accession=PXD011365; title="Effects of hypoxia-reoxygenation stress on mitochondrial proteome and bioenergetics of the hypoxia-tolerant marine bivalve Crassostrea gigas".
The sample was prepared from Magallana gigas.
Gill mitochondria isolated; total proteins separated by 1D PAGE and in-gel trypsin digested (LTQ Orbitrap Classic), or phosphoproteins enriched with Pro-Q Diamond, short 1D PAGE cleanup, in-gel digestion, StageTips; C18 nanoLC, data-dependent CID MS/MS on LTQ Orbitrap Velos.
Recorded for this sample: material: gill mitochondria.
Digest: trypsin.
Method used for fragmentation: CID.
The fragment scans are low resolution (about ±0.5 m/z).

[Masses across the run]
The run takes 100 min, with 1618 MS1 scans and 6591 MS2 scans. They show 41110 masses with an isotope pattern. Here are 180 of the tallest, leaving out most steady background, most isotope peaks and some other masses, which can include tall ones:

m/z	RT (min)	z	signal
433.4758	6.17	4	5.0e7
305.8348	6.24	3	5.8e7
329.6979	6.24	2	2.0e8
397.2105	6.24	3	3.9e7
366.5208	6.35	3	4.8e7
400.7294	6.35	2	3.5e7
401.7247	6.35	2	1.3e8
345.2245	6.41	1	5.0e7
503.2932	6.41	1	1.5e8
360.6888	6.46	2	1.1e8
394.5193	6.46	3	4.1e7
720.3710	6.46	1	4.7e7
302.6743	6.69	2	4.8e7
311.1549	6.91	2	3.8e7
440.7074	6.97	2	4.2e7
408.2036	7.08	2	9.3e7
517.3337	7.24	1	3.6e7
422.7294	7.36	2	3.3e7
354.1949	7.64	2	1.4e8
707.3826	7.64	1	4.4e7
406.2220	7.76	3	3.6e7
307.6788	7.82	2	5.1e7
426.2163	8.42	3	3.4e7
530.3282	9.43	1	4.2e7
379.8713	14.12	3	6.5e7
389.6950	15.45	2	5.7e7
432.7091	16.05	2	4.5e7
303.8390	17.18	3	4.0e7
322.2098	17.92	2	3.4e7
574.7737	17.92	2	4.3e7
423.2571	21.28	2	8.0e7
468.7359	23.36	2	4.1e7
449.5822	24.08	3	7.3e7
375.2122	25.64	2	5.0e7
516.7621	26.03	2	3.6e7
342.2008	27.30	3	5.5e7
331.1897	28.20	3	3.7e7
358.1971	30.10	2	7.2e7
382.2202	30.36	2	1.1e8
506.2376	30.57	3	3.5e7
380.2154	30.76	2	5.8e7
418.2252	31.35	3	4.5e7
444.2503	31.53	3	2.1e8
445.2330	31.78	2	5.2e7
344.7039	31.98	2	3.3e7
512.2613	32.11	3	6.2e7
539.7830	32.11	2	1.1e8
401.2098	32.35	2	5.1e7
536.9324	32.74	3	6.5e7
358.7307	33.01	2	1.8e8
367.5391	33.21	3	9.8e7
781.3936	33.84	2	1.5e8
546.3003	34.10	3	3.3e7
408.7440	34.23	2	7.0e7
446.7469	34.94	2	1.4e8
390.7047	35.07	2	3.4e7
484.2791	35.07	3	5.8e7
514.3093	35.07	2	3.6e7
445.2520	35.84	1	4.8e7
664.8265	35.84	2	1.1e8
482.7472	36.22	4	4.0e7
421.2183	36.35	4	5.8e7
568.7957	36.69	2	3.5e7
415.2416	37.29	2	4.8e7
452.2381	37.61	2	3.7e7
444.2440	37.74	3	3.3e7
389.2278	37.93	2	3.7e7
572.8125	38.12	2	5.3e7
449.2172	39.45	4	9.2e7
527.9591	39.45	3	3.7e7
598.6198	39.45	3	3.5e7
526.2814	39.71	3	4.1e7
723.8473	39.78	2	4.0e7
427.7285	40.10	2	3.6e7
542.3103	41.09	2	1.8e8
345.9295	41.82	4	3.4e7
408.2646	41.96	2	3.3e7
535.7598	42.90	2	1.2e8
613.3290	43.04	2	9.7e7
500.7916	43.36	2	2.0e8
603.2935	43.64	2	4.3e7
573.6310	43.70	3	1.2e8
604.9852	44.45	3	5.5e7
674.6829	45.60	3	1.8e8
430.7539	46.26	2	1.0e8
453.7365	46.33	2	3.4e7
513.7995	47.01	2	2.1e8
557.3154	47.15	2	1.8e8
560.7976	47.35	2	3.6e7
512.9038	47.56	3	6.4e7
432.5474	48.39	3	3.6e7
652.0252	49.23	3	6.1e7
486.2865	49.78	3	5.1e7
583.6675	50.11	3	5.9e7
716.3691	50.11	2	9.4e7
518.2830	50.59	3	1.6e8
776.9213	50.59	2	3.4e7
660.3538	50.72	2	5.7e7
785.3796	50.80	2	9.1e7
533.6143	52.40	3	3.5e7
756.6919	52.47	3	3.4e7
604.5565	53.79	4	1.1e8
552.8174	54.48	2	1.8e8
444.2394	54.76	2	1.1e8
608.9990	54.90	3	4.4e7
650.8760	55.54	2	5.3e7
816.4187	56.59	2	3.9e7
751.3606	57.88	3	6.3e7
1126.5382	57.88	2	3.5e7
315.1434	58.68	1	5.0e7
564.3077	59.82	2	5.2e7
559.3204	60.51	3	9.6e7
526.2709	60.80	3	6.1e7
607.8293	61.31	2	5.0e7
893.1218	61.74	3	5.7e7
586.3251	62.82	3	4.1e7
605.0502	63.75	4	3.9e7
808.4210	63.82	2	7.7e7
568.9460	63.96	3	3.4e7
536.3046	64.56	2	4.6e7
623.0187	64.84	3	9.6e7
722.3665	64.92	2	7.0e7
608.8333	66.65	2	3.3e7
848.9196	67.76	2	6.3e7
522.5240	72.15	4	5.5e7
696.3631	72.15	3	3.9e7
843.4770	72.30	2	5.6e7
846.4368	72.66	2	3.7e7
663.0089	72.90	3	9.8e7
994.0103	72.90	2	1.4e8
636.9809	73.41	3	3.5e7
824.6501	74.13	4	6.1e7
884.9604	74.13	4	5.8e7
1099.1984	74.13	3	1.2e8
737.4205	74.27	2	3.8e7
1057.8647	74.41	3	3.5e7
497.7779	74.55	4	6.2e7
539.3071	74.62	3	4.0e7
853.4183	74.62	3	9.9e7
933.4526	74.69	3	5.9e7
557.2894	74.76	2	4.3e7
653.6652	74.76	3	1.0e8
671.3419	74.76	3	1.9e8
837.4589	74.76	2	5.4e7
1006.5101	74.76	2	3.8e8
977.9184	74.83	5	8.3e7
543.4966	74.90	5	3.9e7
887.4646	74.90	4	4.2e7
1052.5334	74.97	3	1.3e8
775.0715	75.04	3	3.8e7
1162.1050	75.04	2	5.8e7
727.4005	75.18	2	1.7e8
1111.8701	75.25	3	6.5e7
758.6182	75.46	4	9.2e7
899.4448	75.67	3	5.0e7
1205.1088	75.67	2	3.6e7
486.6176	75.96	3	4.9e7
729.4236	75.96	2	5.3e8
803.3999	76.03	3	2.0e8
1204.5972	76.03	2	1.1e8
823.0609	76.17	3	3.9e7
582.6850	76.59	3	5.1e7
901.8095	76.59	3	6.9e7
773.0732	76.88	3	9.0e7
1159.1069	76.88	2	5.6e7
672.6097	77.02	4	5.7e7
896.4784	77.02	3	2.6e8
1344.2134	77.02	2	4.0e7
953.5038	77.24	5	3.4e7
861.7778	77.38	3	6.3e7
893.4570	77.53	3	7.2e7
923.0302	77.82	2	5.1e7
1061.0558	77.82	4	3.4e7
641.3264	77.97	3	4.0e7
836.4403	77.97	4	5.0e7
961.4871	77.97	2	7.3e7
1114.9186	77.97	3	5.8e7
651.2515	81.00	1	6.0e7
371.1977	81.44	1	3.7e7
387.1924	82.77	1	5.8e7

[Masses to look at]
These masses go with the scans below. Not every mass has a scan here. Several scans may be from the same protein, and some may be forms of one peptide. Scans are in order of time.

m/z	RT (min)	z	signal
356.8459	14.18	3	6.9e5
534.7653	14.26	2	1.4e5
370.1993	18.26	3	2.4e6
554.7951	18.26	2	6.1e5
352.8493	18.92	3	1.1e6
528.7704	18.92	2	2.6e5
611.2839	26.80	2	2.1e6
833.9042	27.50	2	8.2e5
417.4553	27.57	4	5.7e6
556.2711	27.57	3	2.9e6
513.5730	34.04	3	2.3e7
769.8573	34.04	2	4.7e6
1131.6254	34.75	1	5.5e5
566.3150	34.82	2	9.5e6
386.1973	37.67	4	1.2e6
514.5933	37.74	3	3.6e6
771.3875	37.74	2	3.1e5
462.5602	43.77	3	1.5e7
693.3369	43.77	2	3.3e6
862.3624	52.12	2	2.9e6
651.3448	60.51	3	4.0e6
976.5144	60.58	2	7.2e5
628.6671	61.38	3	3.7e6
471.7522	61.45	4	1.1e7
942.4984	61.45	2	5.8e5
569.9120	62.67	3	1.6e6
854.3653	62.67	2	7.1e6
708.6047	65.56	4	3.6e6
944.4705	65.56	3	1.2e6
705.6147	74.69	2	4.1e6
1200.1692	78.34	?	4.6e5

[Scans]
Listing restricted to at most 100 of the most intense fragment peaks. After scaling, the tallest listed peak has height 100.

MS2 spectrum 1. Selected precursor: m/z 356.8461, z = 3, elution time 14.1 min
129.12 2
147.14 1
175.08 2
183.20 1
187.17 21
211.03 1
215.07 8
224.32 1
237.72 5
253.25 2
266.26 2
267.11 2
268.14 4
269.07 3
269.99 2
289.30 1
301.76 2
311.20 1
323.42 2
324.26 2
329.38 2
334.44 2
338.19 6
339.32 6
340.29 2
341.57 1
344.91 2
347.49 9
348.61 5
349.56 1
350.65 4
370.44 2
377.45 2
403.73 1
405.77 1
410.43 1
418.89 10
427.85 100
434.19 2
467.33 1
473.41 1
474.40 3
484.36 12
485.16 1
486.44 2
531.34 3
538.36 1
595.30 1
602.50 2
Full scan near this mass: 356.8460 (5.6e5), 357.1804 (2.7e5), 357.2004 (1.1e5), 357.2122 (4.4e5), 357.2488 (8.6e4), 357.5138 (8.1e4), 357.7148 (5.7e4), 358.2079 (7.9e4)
Ion assignments: {"474.40": "y4", "237.72": "y4²⁺", "531.34": "y5 +G", "602.50": "y6 +A", "427.85": "y8²⁺ +DH", "484.36": "y9²⁺ +I", "215.07": "b2 +TI", "418.89": "y8-H2O²⁺", "187.17": "a2"}
Matches:
* TIDHAGPMAR, probability 99%
Protein: Amidase (CGI_10000994, K1Q2A1, Magallana gigas)

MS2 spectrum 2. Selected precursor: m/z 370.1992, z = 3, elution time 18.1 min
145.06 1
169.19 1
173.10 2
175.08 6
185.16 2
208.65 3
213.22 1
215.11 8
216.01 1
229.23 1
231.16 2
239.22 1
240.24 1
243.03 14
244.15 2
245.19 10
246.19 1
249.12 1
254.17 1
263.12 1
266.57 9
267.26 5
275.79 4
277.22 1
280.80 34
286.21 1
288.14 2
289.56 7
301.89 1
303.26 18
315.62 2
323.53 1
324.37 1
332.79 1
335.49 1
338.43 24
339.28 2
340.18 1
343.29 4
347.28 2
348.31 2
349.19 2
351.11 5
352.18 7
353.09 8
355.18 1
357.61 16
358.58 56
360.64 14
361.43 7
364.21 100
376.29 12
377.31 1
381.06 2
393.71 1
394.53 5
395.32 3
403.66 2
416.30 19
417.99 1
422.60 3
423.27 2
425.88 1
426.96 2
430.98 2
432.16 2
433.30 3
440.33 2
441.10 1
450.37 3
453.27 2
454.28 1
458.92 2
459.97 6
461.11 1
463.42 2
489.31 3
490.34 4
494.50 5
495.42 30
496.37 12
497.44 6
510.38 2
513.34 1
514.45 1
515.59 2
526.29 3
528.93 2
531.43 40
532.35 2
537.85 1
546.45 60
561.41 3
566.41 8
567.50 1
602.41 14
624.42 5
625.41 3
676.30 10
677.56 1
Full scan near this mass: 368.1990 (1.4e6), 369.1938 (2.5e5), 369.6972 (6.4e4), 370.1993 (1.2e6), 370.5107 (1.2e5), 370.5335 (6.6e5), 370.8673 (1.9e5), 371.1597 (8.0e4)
Ion assignments: {"175.08": "y1 +R", "303.26": "y2 +Q", "416.30": "y3 +L", "531.43": "y4 +D", "266.57": "y4²⁺", "602.41": "y5 +A", "358.58": "y6²⁺ +L", "426.96": "y7²⁺ +H", "347.28": "b6²⁺", "376.29": "b3-H2O", "245.19": "b4-H2O²⁺", "280.80": "b5-H2O²⁺", "338.43": "b6-H2O²⁺", "364.21": "precursor-H2O³⁺", "377.31": "b3-H2O M+1", "532.35": "y4 M+1"}
Matches:
* QQHLADLQR, probability 99%
Protein: Septin (CGI_10022558, K1QND2, Magallana gigas)

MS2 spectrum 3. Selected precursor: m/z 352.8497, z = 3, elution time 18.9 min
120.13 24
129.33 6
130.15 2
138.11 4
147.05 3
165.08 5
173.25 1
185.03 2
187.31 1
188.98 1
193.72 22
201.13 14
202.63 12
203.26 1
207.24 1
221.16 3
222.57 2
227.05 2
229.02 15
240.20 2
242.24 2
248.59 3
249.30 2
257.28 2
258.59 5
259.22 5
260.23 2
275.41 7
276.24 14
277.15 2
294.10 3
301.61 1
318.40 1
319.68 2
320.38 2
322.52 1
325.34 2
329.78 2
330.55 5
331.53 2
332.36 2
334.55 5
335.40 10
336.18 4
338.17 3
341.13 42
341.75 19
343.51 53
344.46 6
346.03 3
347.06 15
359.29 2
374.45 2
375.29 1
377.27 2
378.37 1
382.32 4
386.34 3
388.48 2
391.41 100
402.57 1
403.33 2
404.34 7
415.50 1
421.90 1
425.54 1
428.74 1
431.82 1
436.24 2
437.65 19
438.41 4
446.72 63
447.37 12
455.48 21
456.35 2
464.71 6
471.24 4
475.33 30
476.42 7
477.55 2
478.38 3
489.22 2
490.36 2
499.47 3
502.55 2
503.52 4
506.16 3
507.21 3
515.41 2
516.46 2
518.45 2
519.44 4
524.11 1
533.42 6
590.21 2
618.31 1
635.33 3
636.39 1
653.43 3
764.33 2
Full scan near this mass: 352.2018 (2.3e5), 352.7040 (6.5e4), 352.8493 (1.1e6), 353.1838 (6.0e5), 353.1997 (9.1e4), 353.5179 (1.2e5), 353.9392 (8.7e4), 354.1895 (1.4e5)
Ion assignments: {"275.41": "y2 +KK", "404.34": "y3 +E", "202.63": "y3²⁺", "533.42": "y4 +E", "341.13": "y5²⁺ +F", "391.41": "y6²⁺ +T", "455.48": "y7²⁺ +Q", "276.24": "b2 +FQ", "653.43": "b5 +TFE", "386.34": "y3-H2O", "347.06": "precursor-H2O³⁺", "120.13": "F immonium"}
Matches:
* FQTFEEKK, probability 99%
Protein: 60S ribosomal protein L3 (CGI_10010529, K1Q1F4, Magallana gigas)

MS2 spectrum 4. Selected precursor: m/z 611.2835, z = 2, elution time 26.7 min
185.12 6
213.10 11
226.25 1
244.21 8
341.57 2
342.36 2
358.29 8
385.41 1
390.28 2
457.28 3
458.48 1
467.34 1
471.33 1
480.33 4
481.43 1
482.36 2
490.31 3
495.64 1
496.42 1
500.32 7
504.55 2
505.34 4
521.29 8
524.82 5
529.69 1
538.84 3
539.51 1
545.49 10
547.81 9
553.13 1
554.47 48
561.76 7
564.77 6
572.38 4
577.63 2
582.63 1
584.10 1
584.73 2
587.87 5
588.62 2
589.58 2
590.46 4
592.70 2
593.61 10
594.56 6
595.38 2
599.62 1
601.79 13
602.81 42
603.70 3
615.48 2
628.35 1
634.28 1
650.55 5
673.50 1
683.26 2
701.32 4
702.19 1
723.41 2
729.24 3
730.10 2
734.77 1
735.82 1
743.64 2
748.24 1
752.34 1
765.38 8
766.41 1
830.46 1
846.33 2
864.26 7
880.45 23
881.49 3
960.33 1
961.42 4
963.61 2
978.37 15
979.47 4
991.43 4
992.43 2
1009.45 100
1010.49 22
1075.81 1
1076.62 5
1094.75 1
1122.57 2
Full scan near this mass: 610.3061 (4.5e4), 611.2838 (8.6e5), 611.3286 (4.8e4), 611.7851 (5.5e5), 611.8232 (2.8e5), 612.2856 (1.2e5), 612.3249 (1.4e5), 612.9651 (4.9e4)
Ion assignments: {"244.21": "y2 +PK", "358.29": "y3 +N", "521.29": "y4 +Y", "765.38": "y6 +DE", "880.45": "y7 +D", "1009.45": "y8 +E", "505.34": "y8²⁺", "561.76": "y9²⁺ +I", "213.10": "b2 +VI", "342.36": "b3 +E", "457.28": "b4 +D", "572.38": "b5 +D", "701.32": "b6 +E", "864.26": "b7 +Y", "978.37": "b8 +N", "991.43": "y8-H2O", "846.33": "b7-H2O", "961.42": "b8-NH3", "185.12": "a2", "601.79": "precursor-H2O²⁺", "702.19": "b6 M+1", "766.41": "y6 M+1", "881.49": "y7 M+1", "979.47": "b8 M+1", "1010.49": "y8 M+1"}
Matches:
* VIEDDEYNPK, probability 99%
Protein: Tyrosine-protein kinase (A0A8W8L0R2, Magallana gigas)

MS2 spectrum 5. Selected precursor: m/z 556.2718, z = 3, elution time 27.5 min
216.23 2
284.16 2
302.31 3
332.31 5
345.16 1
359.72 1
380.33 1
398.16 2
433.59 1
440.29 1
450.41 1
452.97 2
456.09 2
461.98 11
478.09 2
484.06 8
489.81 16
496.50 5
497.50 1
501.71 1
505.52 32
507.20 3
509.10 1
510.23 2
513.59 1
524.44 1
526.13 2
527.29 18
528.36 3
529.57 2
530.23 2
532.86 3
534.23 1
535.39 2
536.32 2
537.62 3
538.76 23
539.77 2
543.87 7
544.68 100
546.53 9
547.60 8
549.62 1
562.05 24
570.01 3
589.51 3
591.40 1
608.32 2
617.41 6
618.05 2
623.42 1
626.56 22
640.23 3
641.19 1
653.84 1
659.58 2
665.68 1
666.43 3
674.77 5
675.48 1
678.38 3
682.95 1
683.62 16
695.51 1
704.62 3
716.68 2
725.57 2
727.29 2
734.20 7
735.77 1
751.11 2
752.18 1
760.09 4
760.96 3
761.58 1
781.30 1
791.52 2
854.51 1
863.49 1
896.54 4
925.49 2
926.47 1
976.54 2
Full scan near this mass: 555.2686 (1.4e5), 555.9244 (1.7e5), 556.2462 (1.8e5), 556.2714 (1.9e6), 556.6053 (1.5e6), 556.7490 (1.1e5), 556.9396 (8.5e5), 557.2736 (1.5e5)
Ion assignments: {"332.31": "y3 +GKK", "461.98": "y8²⁺", "505.52": "y9²⁺ +S", "562.05": "y10²⁺ +L", "626.56": "y11²⁺ +E", "683.62": "y12²⁺ +N", "489.81": "y13³⁺ +T", "532.86": "b10²⁺", "284.16": "b3-H2O", "398.16": "b4-H2O", "527.29": "b5-H2O", "640.23": "b6-H2O", "727.29": "b7-H2O", "528.36": "b5-H2O M+1", "641.19": "b6-H2O M+1"}
Matches:
* EATNELSGFDRDGKK, probability 99%
Protein: Protein disulfide-isomerase (A0A8W8I1E8, Magallana gigas)

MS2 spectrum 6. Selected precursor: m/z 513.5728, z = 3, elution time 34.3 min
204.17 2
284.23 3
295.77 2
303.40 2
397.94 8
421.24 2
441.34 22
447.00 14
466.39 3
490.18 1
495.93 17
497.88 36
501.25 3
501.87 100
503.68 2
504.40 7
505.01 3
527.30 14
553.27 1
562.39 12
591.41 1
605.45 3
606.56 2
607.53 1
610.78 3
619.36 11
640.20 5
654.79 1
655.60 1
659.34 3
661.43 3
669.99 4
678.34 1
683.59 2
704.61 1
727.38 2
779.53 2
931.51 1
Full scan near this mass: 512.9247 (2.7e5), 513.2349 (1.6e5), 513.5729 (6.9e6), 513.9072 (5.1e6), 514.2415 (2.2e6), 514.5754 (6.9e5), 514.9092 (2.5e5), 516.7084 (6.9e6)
Compared with scan 5, the neutral mass is about 128.10 Da lighter. Moved by the same mass, divided by the ion's charge: scan 5's y8²⁺ to 397.94 (y7²⁺ here), y9²⁺ to 441.34 (y8²⁺ here), y10²⁺ to 497.88 (y9²⁺ here), y11²⁺ to 562.39 (y10²⁺ here), y12²⁺ to 619.36 (y11²⁺ here).
Ion assignments: {"397.94": "y7²⁺", "441.34": "y8²⁺ +S", "497.88": "y9²⁺ +L", "562.39": "y10²⁺ +E", "619.36": "y11²⁺ +N", "669.99": "y12²⁺ +T", "447.00": "y12³⁺", "284.23": "b3-H2O", "527.30": "b5-H2O", "640.20": "b6-H2O", "466.39": "b9-H2O²⁺", "659.34": "b12-H2O²⁺"}
Matches:
* EATNELSGFDRDGK, probability 99%
Protein: Protein disulfide-isomerase (A0A8W8I1E8, Magallana gigas)

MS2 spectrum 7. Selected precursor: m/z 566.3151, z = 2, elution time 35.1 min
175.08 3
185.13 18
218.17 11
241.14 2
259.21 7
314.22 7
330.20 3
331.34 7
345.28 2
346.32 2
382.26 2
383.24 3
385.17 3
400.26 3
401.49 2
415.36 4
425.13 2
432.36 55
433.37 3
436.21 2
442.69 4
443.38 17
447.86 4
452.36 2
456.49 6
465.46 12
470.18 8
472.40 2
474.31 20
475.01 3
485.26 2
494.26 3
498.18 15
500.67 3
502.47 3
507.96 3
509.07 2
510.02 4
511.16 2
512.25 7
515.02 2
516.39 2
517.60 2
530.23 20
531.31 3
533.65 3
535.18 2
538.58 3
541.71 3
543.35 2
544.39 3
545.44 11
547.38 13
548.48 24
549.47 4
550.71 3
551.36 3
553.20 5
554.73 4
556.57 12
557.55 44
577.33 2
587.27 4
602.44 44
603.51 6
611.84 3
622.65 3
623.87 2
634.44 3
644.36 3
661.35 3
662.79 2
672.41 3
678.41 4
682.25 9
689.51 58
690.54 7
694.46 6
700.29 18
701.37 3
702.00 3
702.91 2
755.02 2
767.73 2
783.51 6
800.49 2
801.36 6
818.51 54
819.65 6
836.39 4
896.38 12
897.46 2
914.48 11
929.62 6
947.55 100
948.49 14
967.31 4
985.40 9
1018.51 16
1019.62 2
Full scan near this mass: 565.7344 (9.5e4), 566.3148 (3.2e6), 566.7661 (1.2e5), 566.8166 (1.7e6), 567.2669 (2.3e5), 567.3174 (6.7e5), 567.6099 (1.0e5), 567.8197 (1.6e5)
Ion assignments: {"218.17": "y2 +AK", "331.34": "y3 +I", "432.36": "y4 +T", "545.44": "y5 +I", "602.44": "y6 +G", "689.51": "y7 +S", "818.51": "y8 +E", "947.55": "y9 +E", "474.31": "y9²⁺", "1018.51": "y10 +A", "185.13": "b2 +LA", "443.38": "b4 +EE", "530.23": "b5 +S", "587.27": "b6 +G", "700.29": "b7 +I", "801.36": "b8 +T", "914.48": "b9 +I", "985.40": "b10 +A", "800.49": "y8-H2O", "465.46": "y9-H2O²⁺", "425.13": "b4-H2O", "512.25": "b5-H2O", "783.51": "b8-H2O", "557.55": "precursor-H2O²⁺", "433.37": "y4 M+1", "531.31": "b5 M+1", "603.51": "y6 M+1", "690.54": "y7 M+1", "701.37": "b7 M+1", "819.65": "y8 M+1", "948.49": "y9 M+1", "1019.62": "y10 M+1"}
Matches:
* LAEESGITIAK, probability 99%
Protein: Protein disulfide-isomerase (A0A8W8I1E8, Magallana gigas)

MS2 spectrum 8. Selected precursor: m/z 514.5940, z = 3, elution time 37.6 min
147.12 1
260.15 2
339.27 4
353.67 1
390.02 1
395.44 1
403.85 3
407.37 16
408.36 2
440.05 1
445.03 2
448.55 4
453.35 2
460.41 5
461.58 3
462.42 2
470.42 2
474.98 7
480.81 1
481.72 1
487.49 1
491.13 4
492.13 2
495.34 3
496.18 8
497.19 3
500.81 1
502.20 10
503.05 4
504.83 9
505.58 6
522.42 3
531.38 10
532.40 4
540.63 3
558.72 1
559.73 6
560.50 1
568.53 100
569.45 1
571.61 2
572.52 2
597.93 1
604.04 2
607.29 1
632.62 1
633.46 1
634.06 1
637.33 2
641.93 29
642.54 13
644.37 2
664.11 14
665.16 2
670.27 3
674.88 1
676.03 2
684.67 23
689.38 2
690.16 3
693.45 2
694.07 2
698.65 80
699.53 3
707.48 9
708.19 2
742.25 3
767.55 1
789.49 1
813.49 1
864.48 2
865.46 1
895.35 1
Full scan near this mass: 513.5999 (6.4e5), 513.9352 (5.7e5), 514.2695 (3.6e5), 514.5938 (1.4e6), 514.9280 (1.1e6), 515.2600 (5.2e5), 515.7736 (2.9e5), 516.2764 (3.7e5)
Ion assignments: {"522.42": "y4", "339.27": "b6²⁺", "403.85": "b7²⁺ +E", "641.93": "b11²⁺", "698.65": "b12²⁺ +L", "407.37": "y3 or b3", "568.53": "y10²⁺ or b10²⁺", "684.67": "y12-H2O²⁺ or y12-NH3²⁺"}
Matches:
* RYSGGREVDDFLK, probability 99%
Protein: Protein disulfide-isomerase (A0A8W8I1E8, Magallana gigas)

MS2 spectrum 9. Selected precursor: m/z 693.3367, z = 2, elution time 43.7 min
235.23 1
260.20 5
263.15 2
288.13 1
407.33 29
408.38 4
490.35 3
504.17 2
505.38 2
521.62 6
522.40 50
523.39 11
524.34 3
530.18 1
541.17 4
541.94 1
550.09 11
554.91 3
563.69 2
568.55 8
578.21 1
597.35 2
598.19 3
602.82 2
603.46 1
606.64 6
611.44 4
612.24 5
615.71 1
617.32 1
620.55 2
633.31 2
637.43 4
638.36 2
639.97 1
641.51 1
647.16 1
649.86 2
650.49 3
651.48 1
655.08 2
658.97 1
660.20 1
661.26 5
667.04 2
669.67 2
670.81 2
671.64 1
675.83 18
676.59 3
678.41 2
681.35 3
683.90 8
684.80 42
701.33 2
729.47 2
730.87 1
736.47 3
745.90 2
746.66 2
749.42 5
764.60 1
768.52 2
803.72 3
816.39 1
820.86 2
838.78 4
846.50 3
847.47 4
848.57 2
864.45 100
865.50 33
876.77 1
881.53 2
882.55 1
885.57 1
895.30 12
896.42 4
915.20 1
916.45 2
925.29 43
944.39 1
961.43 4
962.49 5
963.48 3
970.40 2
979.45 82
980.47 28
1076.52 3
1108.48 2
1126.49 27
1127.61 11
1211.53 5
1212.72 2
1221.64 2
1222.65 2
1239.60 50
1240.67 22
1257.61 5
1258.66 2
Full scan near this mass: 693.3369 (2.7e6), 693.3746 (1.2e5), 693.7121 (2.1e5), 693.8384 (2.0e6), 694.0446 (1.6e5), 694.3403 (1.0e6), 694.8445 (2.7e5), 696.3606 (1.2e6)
Ion assignments: {"260.20": "y2 +LK", "407.33": "y3 +F", "522.40": "y4 +D", "637.43": "y5 +D", "736.47": "y6 +V", "865.50": "y7 +E", "650.49": "b6", "749.42": "b7 +V", "864.45": "b8 +D", "979.45": "b9 +D", "1126.49": "b10 +F", "1239.60": "b11 +L", "505.38": "y4-NH3", "633.31": "b6-NH3", "846.50": "b8-H2O", "961.43": "b9-H2O", "962.49": "b9-NH3", "684.80": "precursor-H2O²⁺", "408.38": "y3 M+1", "523.39": "y4 M+1", "638.36": "y5 M+1", "651.48": "b6 M+1", "963.48": "b9-NH3 M+1", "980.47": "b9 M+1", "1127.61": "b10 M+1", "1240.67": "b11 M+1"}
Matches:
* YSGGREVDDFLK, probability 99%
Protein: Protein disulfide-isomerase (A0A8W8I1E8, Magallana gigas)

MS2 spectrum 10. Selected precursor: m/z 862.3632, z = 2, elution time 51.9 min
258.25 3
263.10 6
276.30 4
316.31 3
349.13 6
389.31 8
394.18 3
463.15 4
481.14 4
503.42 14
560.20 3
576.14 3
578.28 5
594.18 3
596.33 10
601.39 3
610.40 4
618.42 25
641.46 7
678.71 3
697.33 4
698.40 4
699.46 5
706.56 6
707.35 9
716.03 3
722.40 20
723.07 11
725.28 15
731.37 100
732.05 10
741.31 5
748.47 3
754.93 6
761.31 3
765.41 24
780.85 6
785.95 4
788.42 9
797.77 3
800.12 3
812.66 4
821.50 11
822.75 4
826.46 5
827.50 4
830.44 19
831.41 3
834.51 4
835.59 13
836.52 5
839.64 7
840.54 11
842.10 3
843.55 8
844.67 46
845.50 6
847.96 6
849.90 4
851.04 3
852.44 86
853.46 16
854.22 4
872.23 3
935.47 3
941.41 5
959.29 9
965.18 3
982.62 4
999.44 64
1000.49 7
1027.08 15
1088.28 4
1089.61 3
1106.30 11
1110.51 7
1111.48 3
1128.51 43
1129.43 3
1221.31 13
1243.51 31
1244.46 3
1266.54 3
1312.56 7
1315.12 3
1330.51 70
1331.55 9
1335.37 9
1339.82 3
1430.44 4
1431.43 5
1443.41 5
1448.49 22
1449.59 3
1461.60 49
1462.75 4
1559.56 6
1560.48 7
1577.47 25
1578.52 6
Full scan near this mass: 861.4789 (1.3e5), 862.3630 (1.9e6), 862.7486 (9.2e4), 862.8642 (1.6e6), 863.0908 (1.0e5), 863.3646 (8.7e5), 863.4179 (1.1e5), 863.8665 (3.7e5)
Ion assignments: {"276.30": "y2 +EK", "389.31": "y3 +L", "503.42": "y4 +N", "618.42": "y5 +D", "765.41": "y6 +M[Oxidation]", "852.44": "y7 +S", "999.44": "y8 +F", "1128.51": "y9 +E", "1243.51": "y10 +D", "1330.51": "y11 +S", "1461.60": "y12 +M", "731.37": "y12²⁺", "263.10": "b2 +YV", "394.18": "b3 +M", "481.14": "b4 +S", "596.33": "b5 +D", "725.28": "b6 +E", "872.23": "b7 +F", "959.29": "b8 +S", "1106.30": "b9 +M[Oxidation]", "1221.31": "b10 +D", "1335.37": "b11 +N", "1448.49": "b12 +L", "1577.47": "b13 +E", "834.51": "y7-H2O", "1110.51": "y9-H2O", "1312.56": "y11-H2O", "722.40": "y12-H2O²⁺", "463.15": "b4-H2O", "578.28": "b5-H2O", "707.35": "b6-H2O", "941.41": "b8-H2O", "1559.56": "b13-H2O", "697.33": "a6", "1000.49": "y8 M+1", "1129.43": "y9 M+1", "1244.46": "y10 M+1", "1331.55": "y11 M+1", "1449.59": "b12 M+1", "1462.75": "y12 M+1", "1578.52": "b13 M+1"}
Matches:
* YVMSDEFSM[Oxidation]DNLEK, probability 99%
Protein: Protein disulfide-isomerase (A0A8W8I1E8, Magallana gigas)

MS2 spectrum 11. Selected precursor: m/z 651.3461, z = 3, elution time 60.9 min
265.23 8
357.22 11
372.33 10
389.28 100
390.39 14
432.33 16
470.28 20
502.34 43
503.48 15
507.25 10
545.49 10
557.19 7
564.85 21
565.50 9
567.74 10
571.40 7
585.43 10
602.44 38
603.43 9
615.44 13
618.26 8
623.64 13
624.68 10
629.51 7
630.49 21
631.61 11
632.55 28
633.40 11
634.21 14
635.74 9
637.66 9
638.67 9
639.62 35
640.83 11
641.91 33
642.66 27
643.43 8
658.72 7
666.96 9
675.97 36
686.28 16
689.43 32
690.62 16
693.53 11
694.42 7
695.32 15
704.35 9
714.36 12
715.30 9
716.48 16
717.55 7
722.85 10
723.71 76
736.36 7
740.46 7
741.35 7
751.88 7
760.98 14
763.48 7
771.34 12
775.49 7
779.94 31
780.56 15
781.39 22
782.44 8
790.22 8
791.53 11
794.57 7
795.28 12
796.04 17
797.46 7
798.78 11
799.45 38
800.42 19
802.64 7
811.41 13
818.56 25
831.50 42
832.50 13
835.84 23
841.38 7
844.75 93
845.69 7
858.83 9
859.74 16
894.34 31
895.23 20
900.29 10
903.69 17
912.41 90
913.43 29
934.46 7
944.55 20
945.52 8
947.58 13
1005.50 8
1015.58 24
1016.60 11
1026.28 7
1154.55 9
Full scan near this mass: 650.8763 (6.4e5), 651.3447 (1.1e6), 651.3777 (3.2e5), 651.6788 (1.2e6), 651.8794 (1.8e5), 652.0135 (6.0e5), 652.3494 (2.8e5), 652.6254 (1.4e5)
Compared with scan 7, the neutral mass is about 820.40 Da heavier. The peaks in common include scan 7's y4, y5, y6, y7, y8 and y9. Shifted by that mass: that scan's b2 to 1005.50 (b9 here).
Ion assignments: {"432.33": "y4", "545.49": "y5 +I", "602.44": "y6 +G", "689.43": "y7 +S", "818.56": "y8 +E", "947.58": "y9 +E", "630.49": "y12²⁺ +KLA", "723.71": "y14²⁺ +GE", "779.94": "y15²⁺ +L", "844.75": "y16²⁺ +E", "265.23": "b2 +YT", "507.25": "b4 +EL", "693.53": "b6 +GE", "934.46": "b8 +KL", "1005.50": "b9 +A", "567.74": "b10²⁺ +E", "632.55": "b11²⁺ +E", "675.97": "b12²⁺ +S", "704.35": "b13²⁺ +G", "760.98": "b14²⁺ +I", "811.41": "b15²⁺ +T", "903.69": "b17²⁺ +IA", "585.43": "y6-NH3", "751.88": "b14-H2O²⁺", "802.64": "b15-H2O²⁺", "695.32": "y13²⁺ or b13-H2O²⁺", "603.43": "y6 M+1", "690.62": "y7 M+1"}
Matches:
* YTELGEKLAEESGITIAK, probability 99%
Protein: Protein disulfide-isomerase (A0A8W8I1E8, Magallana gigas)

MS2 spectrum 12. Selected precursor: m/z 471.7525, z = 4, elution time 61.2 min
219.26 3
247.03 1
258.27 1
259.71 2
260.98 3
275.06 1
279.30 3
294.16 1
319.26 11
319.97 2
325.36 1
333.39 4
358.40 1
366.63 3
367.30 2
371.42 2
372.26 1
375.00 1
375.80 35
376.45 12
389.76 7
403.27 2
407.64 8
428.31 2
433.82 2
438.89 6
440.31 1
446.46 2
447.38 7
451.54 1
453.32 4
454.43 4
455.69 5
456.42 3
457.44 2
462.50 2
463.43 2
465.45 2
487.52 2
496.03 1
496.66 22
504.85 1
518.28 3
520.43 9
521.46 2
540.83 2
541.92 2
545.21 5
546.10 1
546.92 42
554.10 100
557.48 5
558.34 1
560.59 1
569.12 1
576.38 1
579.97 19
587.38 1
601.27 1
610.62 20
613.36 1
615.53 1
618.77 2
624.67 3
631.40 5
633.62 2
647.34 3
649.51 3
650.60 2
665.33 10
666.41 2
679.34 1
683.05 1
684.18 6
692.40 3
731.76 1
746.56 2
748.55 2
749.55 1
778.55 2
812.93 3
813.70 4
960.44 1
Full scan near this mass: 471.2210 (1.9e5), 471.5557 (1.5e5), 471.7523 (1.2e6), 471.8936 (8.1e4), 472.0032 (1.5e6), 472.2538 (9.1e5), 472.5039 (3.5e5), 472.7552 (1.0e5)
Ion assignments: {"520.43": "y4", "649.51": "y5 +E", "496.66": "y8²⁺ +DKV", "554.10": "y9²⁺ +D", "610.62": "y10²⁺ +L", "546.92": "y13³⁺ +RDF", "403.27": "b3 +FVR", "518.28": "b4 +D", "259.71": "b4²⁺", "665.33": "b5 +F", "389.76": "b6²⁺ +L", "447.38": "b7²⁺ +D", "812.93": "b13²⁺", "631.40": "y5-H2O", "647.34": "b5-H2O", "219.26": "a2", "579.97": "y14³⁺ or b14³⁺", "521.46": "y4 M+1", "650.60": "y5 M+1", "666.41": "b5 M+1"}
Matches:
* FVRDFLDDKVEPYLK, probability 99%
Protein: Protein disulfide-isomerase (A0A8W8I1E8, Magallana gigas)

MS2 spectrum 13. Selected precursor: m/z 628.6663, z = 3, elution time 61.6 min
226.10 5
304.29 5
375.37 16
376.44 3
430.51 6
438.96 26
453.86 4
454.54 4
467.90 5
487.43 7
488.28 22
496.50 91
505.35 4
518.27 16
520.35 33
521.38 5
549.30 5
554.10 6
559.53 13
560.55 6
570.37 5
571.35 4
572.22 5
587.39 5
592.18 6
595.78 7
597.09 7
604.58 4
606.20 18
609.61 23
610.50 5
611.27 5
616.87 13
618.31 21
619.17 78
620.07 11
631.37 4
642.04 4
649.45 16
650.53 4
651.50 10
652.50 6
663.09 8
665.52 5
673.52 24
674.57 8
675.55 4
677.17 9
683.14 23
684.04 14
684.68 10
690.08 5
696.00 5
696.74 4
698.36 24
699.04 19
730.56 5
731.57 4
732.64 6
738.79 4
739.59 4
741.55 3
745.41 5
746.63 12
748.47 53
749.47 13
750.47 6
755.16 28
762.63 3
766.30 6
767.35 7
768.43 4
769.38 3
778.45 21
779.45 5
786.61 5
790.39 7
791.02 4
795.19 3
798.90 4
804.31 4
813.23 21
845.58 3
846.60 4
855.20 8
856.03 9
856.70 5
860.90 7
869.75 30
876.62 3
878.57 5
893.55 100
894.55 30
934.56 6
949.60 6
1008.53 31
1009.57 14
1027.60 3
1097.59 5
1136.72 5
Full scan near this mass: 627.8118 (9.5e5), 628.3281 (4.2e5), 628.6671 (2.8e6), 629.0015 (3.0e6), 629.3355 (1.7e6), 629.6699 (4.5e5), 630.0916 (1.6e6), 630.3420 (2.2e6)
Same neutral mass as scan 12, at another charge and at about the same time. Shared peaks include scan 12's b4, b5, b13²⁺, y4, y5 and y8²⁺.
Ion assignments: {"520.35": "y4", "649.45": "y5 +E", "748.47": "y6 +V", "876.62": "y7 +K", "438.96": "y7²⁺", "496.50": "y8²⁺ +D", "741.55": "y12²⁺", "518.27": "b4", "665.52": "b5 +F", "778.45": "b6 +L", "893.55": "b7 +D", "1008.53": "b8 +D", "1136.72": "b9 +K", "618.31": "b10²⁺ +V", "683.14": "b11²⁺ +E", "813.23": "b13²⁺ +PY", "869.75": "b14²⁺ +L", "631.37": "y5-H2O", "521.38": "y4 M+1", "650.53": "y5 M+1", "749.47": "y6 M+1", "779.45": "b6 M+1", "894.55": "b7 M+1", "1009.57": "b8 M+1"}
Matches:
* FVRDFLDDKVEPYLK, probability 99%
Protein: Protein disulfide-isomerase (A0A8W8I1E8, Magallana gigas)

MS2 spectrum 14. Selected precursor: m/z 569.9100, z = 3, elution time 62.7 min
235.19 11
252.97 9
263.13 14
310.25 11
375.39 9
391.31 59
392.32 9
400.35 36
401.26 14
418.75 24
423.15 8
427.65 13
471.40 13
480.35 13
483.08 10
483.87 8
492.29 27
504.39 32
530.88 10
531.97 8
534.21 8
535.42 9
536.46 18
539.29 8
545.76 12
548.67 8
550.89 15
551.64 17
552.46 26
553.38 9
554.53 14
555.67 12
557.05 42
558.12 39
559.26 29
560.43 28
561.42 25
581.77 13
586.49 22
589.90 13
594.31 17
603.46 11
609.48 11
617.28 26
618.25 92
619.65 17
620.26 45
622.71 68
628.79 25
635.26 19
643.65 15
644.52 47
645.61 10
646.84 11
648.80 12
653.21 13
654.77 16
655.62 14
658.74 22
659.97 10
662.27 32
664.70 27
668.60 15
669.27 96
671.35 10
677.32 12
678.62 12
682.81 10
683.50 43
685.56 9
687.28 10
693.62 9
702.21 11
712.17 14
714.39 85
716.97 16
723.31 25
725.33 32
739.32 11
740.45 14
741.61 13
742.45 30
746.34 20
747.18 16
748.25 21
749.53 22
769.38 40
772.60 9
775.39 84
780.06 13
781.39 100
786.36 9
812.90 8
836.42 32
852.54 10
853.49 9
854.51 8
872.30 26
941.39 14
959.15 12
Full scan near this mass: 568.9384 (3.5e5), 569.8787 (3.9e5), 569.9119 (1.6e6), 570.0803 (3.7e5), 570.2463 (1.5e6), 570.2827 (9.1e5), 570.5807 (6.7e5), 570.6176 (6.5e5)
Relative to scan 10, the neutral mass is about 16.00 Da lighter. The peaks in common include scan 10's b2, b6, b7 and y5. Moved by the same mass, divided by the ion's charge: that scan's y6 to 749.53, y7 to 836.42, y12²⁺ to 723.31.
Ion assignments: {"618.25": "y5", "749.53": "y6 +M", "836.42": "y7 +S", "418.75": "y7²⁺", "492.29": "y8²⁺ +F", "557.05": "y9²⁺ +E", "723.31": "y12²⁺ +MSD", "263.13": "b2 +YV", "725.33": "b6", "872.30": "b7 +F", "480.35": "b8²⁺ +S", "545.76": "b9²⁺ +M", "603.46": "b10²⁺ +D", "716.97": "b12²⁺ +NL", "781.39": "b13²⁺ +E", "548.67": "y9-NH3²⁺"}
Matches:
* YVMSDEFSMDNLEK, probability 99%
Protein: Protein disulfide-isomerase (A0A8W8I1E8, Magallana gigas)

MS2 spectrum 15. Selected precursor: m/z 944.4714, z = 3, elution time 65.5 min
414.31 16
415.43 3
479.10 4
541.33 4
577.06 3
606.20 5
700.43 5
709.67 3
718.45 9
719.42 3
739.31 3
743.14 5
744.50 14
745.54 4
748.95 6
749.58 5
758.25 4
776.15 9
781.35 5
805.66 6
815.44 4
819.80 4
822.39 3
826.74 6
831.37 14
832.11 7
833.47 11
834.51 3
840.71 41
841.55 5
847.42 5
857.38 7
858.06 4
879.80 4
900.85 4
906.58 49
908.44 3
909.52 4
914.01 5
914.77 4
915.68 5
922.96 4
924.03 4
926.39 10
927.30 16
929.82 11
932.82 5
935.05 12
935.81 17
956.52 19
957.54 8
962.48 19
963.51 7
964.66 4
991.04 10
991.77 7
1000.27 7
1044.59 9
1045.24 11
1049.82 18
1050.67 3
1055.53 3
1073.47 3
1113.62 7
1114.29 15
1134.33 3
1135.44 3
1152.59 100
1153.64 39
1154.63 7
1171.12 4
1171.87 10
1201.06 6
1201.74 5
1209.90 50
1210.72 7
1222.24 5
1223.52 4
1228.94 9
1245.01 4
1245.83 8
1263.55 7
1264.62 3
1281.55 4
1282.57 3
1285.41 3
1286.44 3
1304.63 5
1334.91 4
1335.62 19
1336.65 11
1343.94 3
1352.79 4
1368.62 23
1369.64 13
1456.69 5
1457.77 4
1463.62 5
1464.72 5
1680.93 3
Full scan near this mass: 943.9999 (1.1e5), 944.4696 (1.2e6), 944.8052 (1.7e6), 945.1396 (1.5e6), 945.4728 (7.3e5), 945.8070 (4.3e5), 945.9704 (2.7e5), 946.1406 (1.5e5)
Ion assignments: {"414.31": "y4", "744.50": "y7 +NTD", "956.52": "y9 +PD", "1055.53": "y10 +V", "1152.59": "y11 +P", "1368.62": "y13 +SE", "748.95": "y14²⁺ +K", "805.66": "y15²⁺ +L", "935.81": "y17²⁺ +PY", "1049.82": "y19²⁺ +VE", "1113.62": "y20²⁺ +K", "1171.12": "y21²⁺ +D", "1228.94": "y22²⁺ +D", "906.58": "y24³⁺ +FL", "606.20": "b5", "833.47": "b7 +KV", "962.48": "b8 +E", "1335.62": "b11 +PYL", "776.15": "b13²⁺ +KS", "840.71": "b14²⁺ +E", "1044.59": "b18²⁺", "1209.90": "b21²⁺ +NTD", "991.04": "y18-H2O²⁺", "815.44": "b7-H2O", "831.37": "b14-H2O²⁺", "929.82": "b16-H2O²⁺ or b16-NH3²⁺", "415.43": "y4 M+1", "745.54": "y7 M+1", "834.51": "b7 M+1", "957.54": "y9 M+1", "963.51": "b8 M+1", "1153.64": "y11 M+1", "1336.65": "b11 M+1", "1369.64": "y13 M+1"}
Matches:
* DFLDDKVEPYLKSEPVPDNTDAPVK, probability 99%
Protein: Protein disulfide-isomerase (A0A8W8I1E8, Magallana gigas)

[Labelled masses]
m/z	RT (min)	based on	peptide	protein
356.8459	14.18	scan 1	TIDHAGPMAR	Amidase (K1Q2A1)
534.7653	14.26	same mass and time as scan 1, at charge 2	TIDHAGPMAR	Amidase (K1Q2A1)
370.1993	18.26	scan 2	QQHLADLQR	Septin (K1QND2)
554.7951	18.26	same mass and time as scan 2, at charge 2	QQHLADLQR	Septin (K1QND2)
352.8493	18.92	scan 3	FQTFEEKK	60S ribosomal protein L3 (K1Q1F4)
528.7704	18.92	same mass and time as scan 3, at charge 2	FQTFEEKK	60S ribosomal protein L3 (K1Q1F4)
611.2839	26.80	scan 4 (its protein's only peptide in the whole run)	VIEDDEYNPK	Tyrosine-protein kinase (A0A8W8L0R2) (rests on one peptide)
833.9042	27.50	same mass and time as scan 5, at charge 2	EATNELSGFDRDGKK	Protein disulfide-isomerase (A0A8W8I1E8)
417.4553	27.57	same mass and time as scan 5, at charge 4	EATNELSGFDRDGKK	Protein disulfide-isomerase (A0A8W8I1E8)
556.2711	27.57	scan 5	EATNELSGFDRDGKK	Protein disulfide-isomerase (A0A8W8I1E8)
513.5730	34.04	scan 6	EATNELSGFDRDGK	Protein disulfide-isomerase (A0A8W8I1E8)
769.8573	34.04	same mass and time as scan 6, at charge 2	EATNELSGFDRDGK	Protein disulfide-isomerase (A0A8W8I1E8)
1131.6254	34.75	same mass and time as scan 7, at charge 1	LAEESGITIAK	Protein disulfide-isomerase (A0A8W8I1E8)
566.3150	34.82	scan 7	LAEESGITIAK	Protein disulfide-isomerase (A0A8W8I1E8)
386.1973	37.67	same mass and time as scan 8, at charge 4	RYSGGREVDDFLK	Protein disulfide-isomerase (A0A8W8I1E8)
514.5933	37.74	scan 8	RYSGGREVDDFLK	Protein disulfide-isomerase (A0A8W8I1E8)
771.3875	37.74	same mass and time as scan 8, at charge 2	RYSGGREVDDFLK	Protein disulfide-isomerase (A0A8W8I1E8)
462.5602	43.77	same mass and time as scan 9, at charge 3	YSGGREVDDFLK	Protein disulfide-isomerase (A0A8W8I1E8)
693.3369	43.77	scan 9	YSGGREVDDFLK	Protein disulfide-isomerase (A0A8W8I1E8)
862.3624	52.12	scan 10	YVMSDEFSM[Oxidation]DNLEK	Protein disulfide-isomerase (A0A8W8I1E8)
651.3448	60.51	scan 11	YTELGEKLAEESGITIAK	Protein disulfide-isomerase (A0A8W8I1E8)
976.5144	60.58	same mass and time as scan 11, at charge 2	YTELGEKLAEESGITIAK	Protein disulfide-isomerase (A0A8W8I1E8)
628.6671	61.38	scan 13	FVRDFLDDKVEPYLK	Protein disulfide-isomerase (A0A8W8I1E8)
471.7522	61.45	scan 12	FVRDFLDDKVEPYLK	Protein disulfide-isomerase (A0A8W8I1E8)
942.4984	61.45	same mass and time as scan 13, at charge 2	FVRDFLDDKVEPYLK	Protein disulfide-isomerase (A0A8W8I1E8)
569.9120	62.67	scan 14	YVMSDEFSMDNLEK	Protein disulfide-isomerase (A0A8W8I1E8)
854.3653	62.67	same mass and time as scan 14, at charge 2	YVMSDEFSMDNLEK	Protein disulfide-isomerase (A0A8W8I1E8)
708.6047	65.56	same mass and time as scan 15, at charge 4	DFLDDKVEPYLKSEPVPDNTDAPVK	Protein disulfide-isomerase (A0A8W8I1E8)
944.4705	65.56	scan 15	DFLDDKVEPYLKSEPVPDNTDAPVK	Protein disulfide-isomerase (A0A8W8I1E8)
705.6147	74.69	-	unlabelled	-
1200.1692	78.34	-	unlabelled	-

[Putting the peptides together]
- Scans 5, 6, 7, 8, 9, 10, 11, 12, 13, 14 and 15: 9 peptides of Protein disulfide-isomerase (A0A8W8I1E8, Magallana gigas). These scans cover residues 325-366, 403-420, 453-465 and 470-484 of its 492 residues.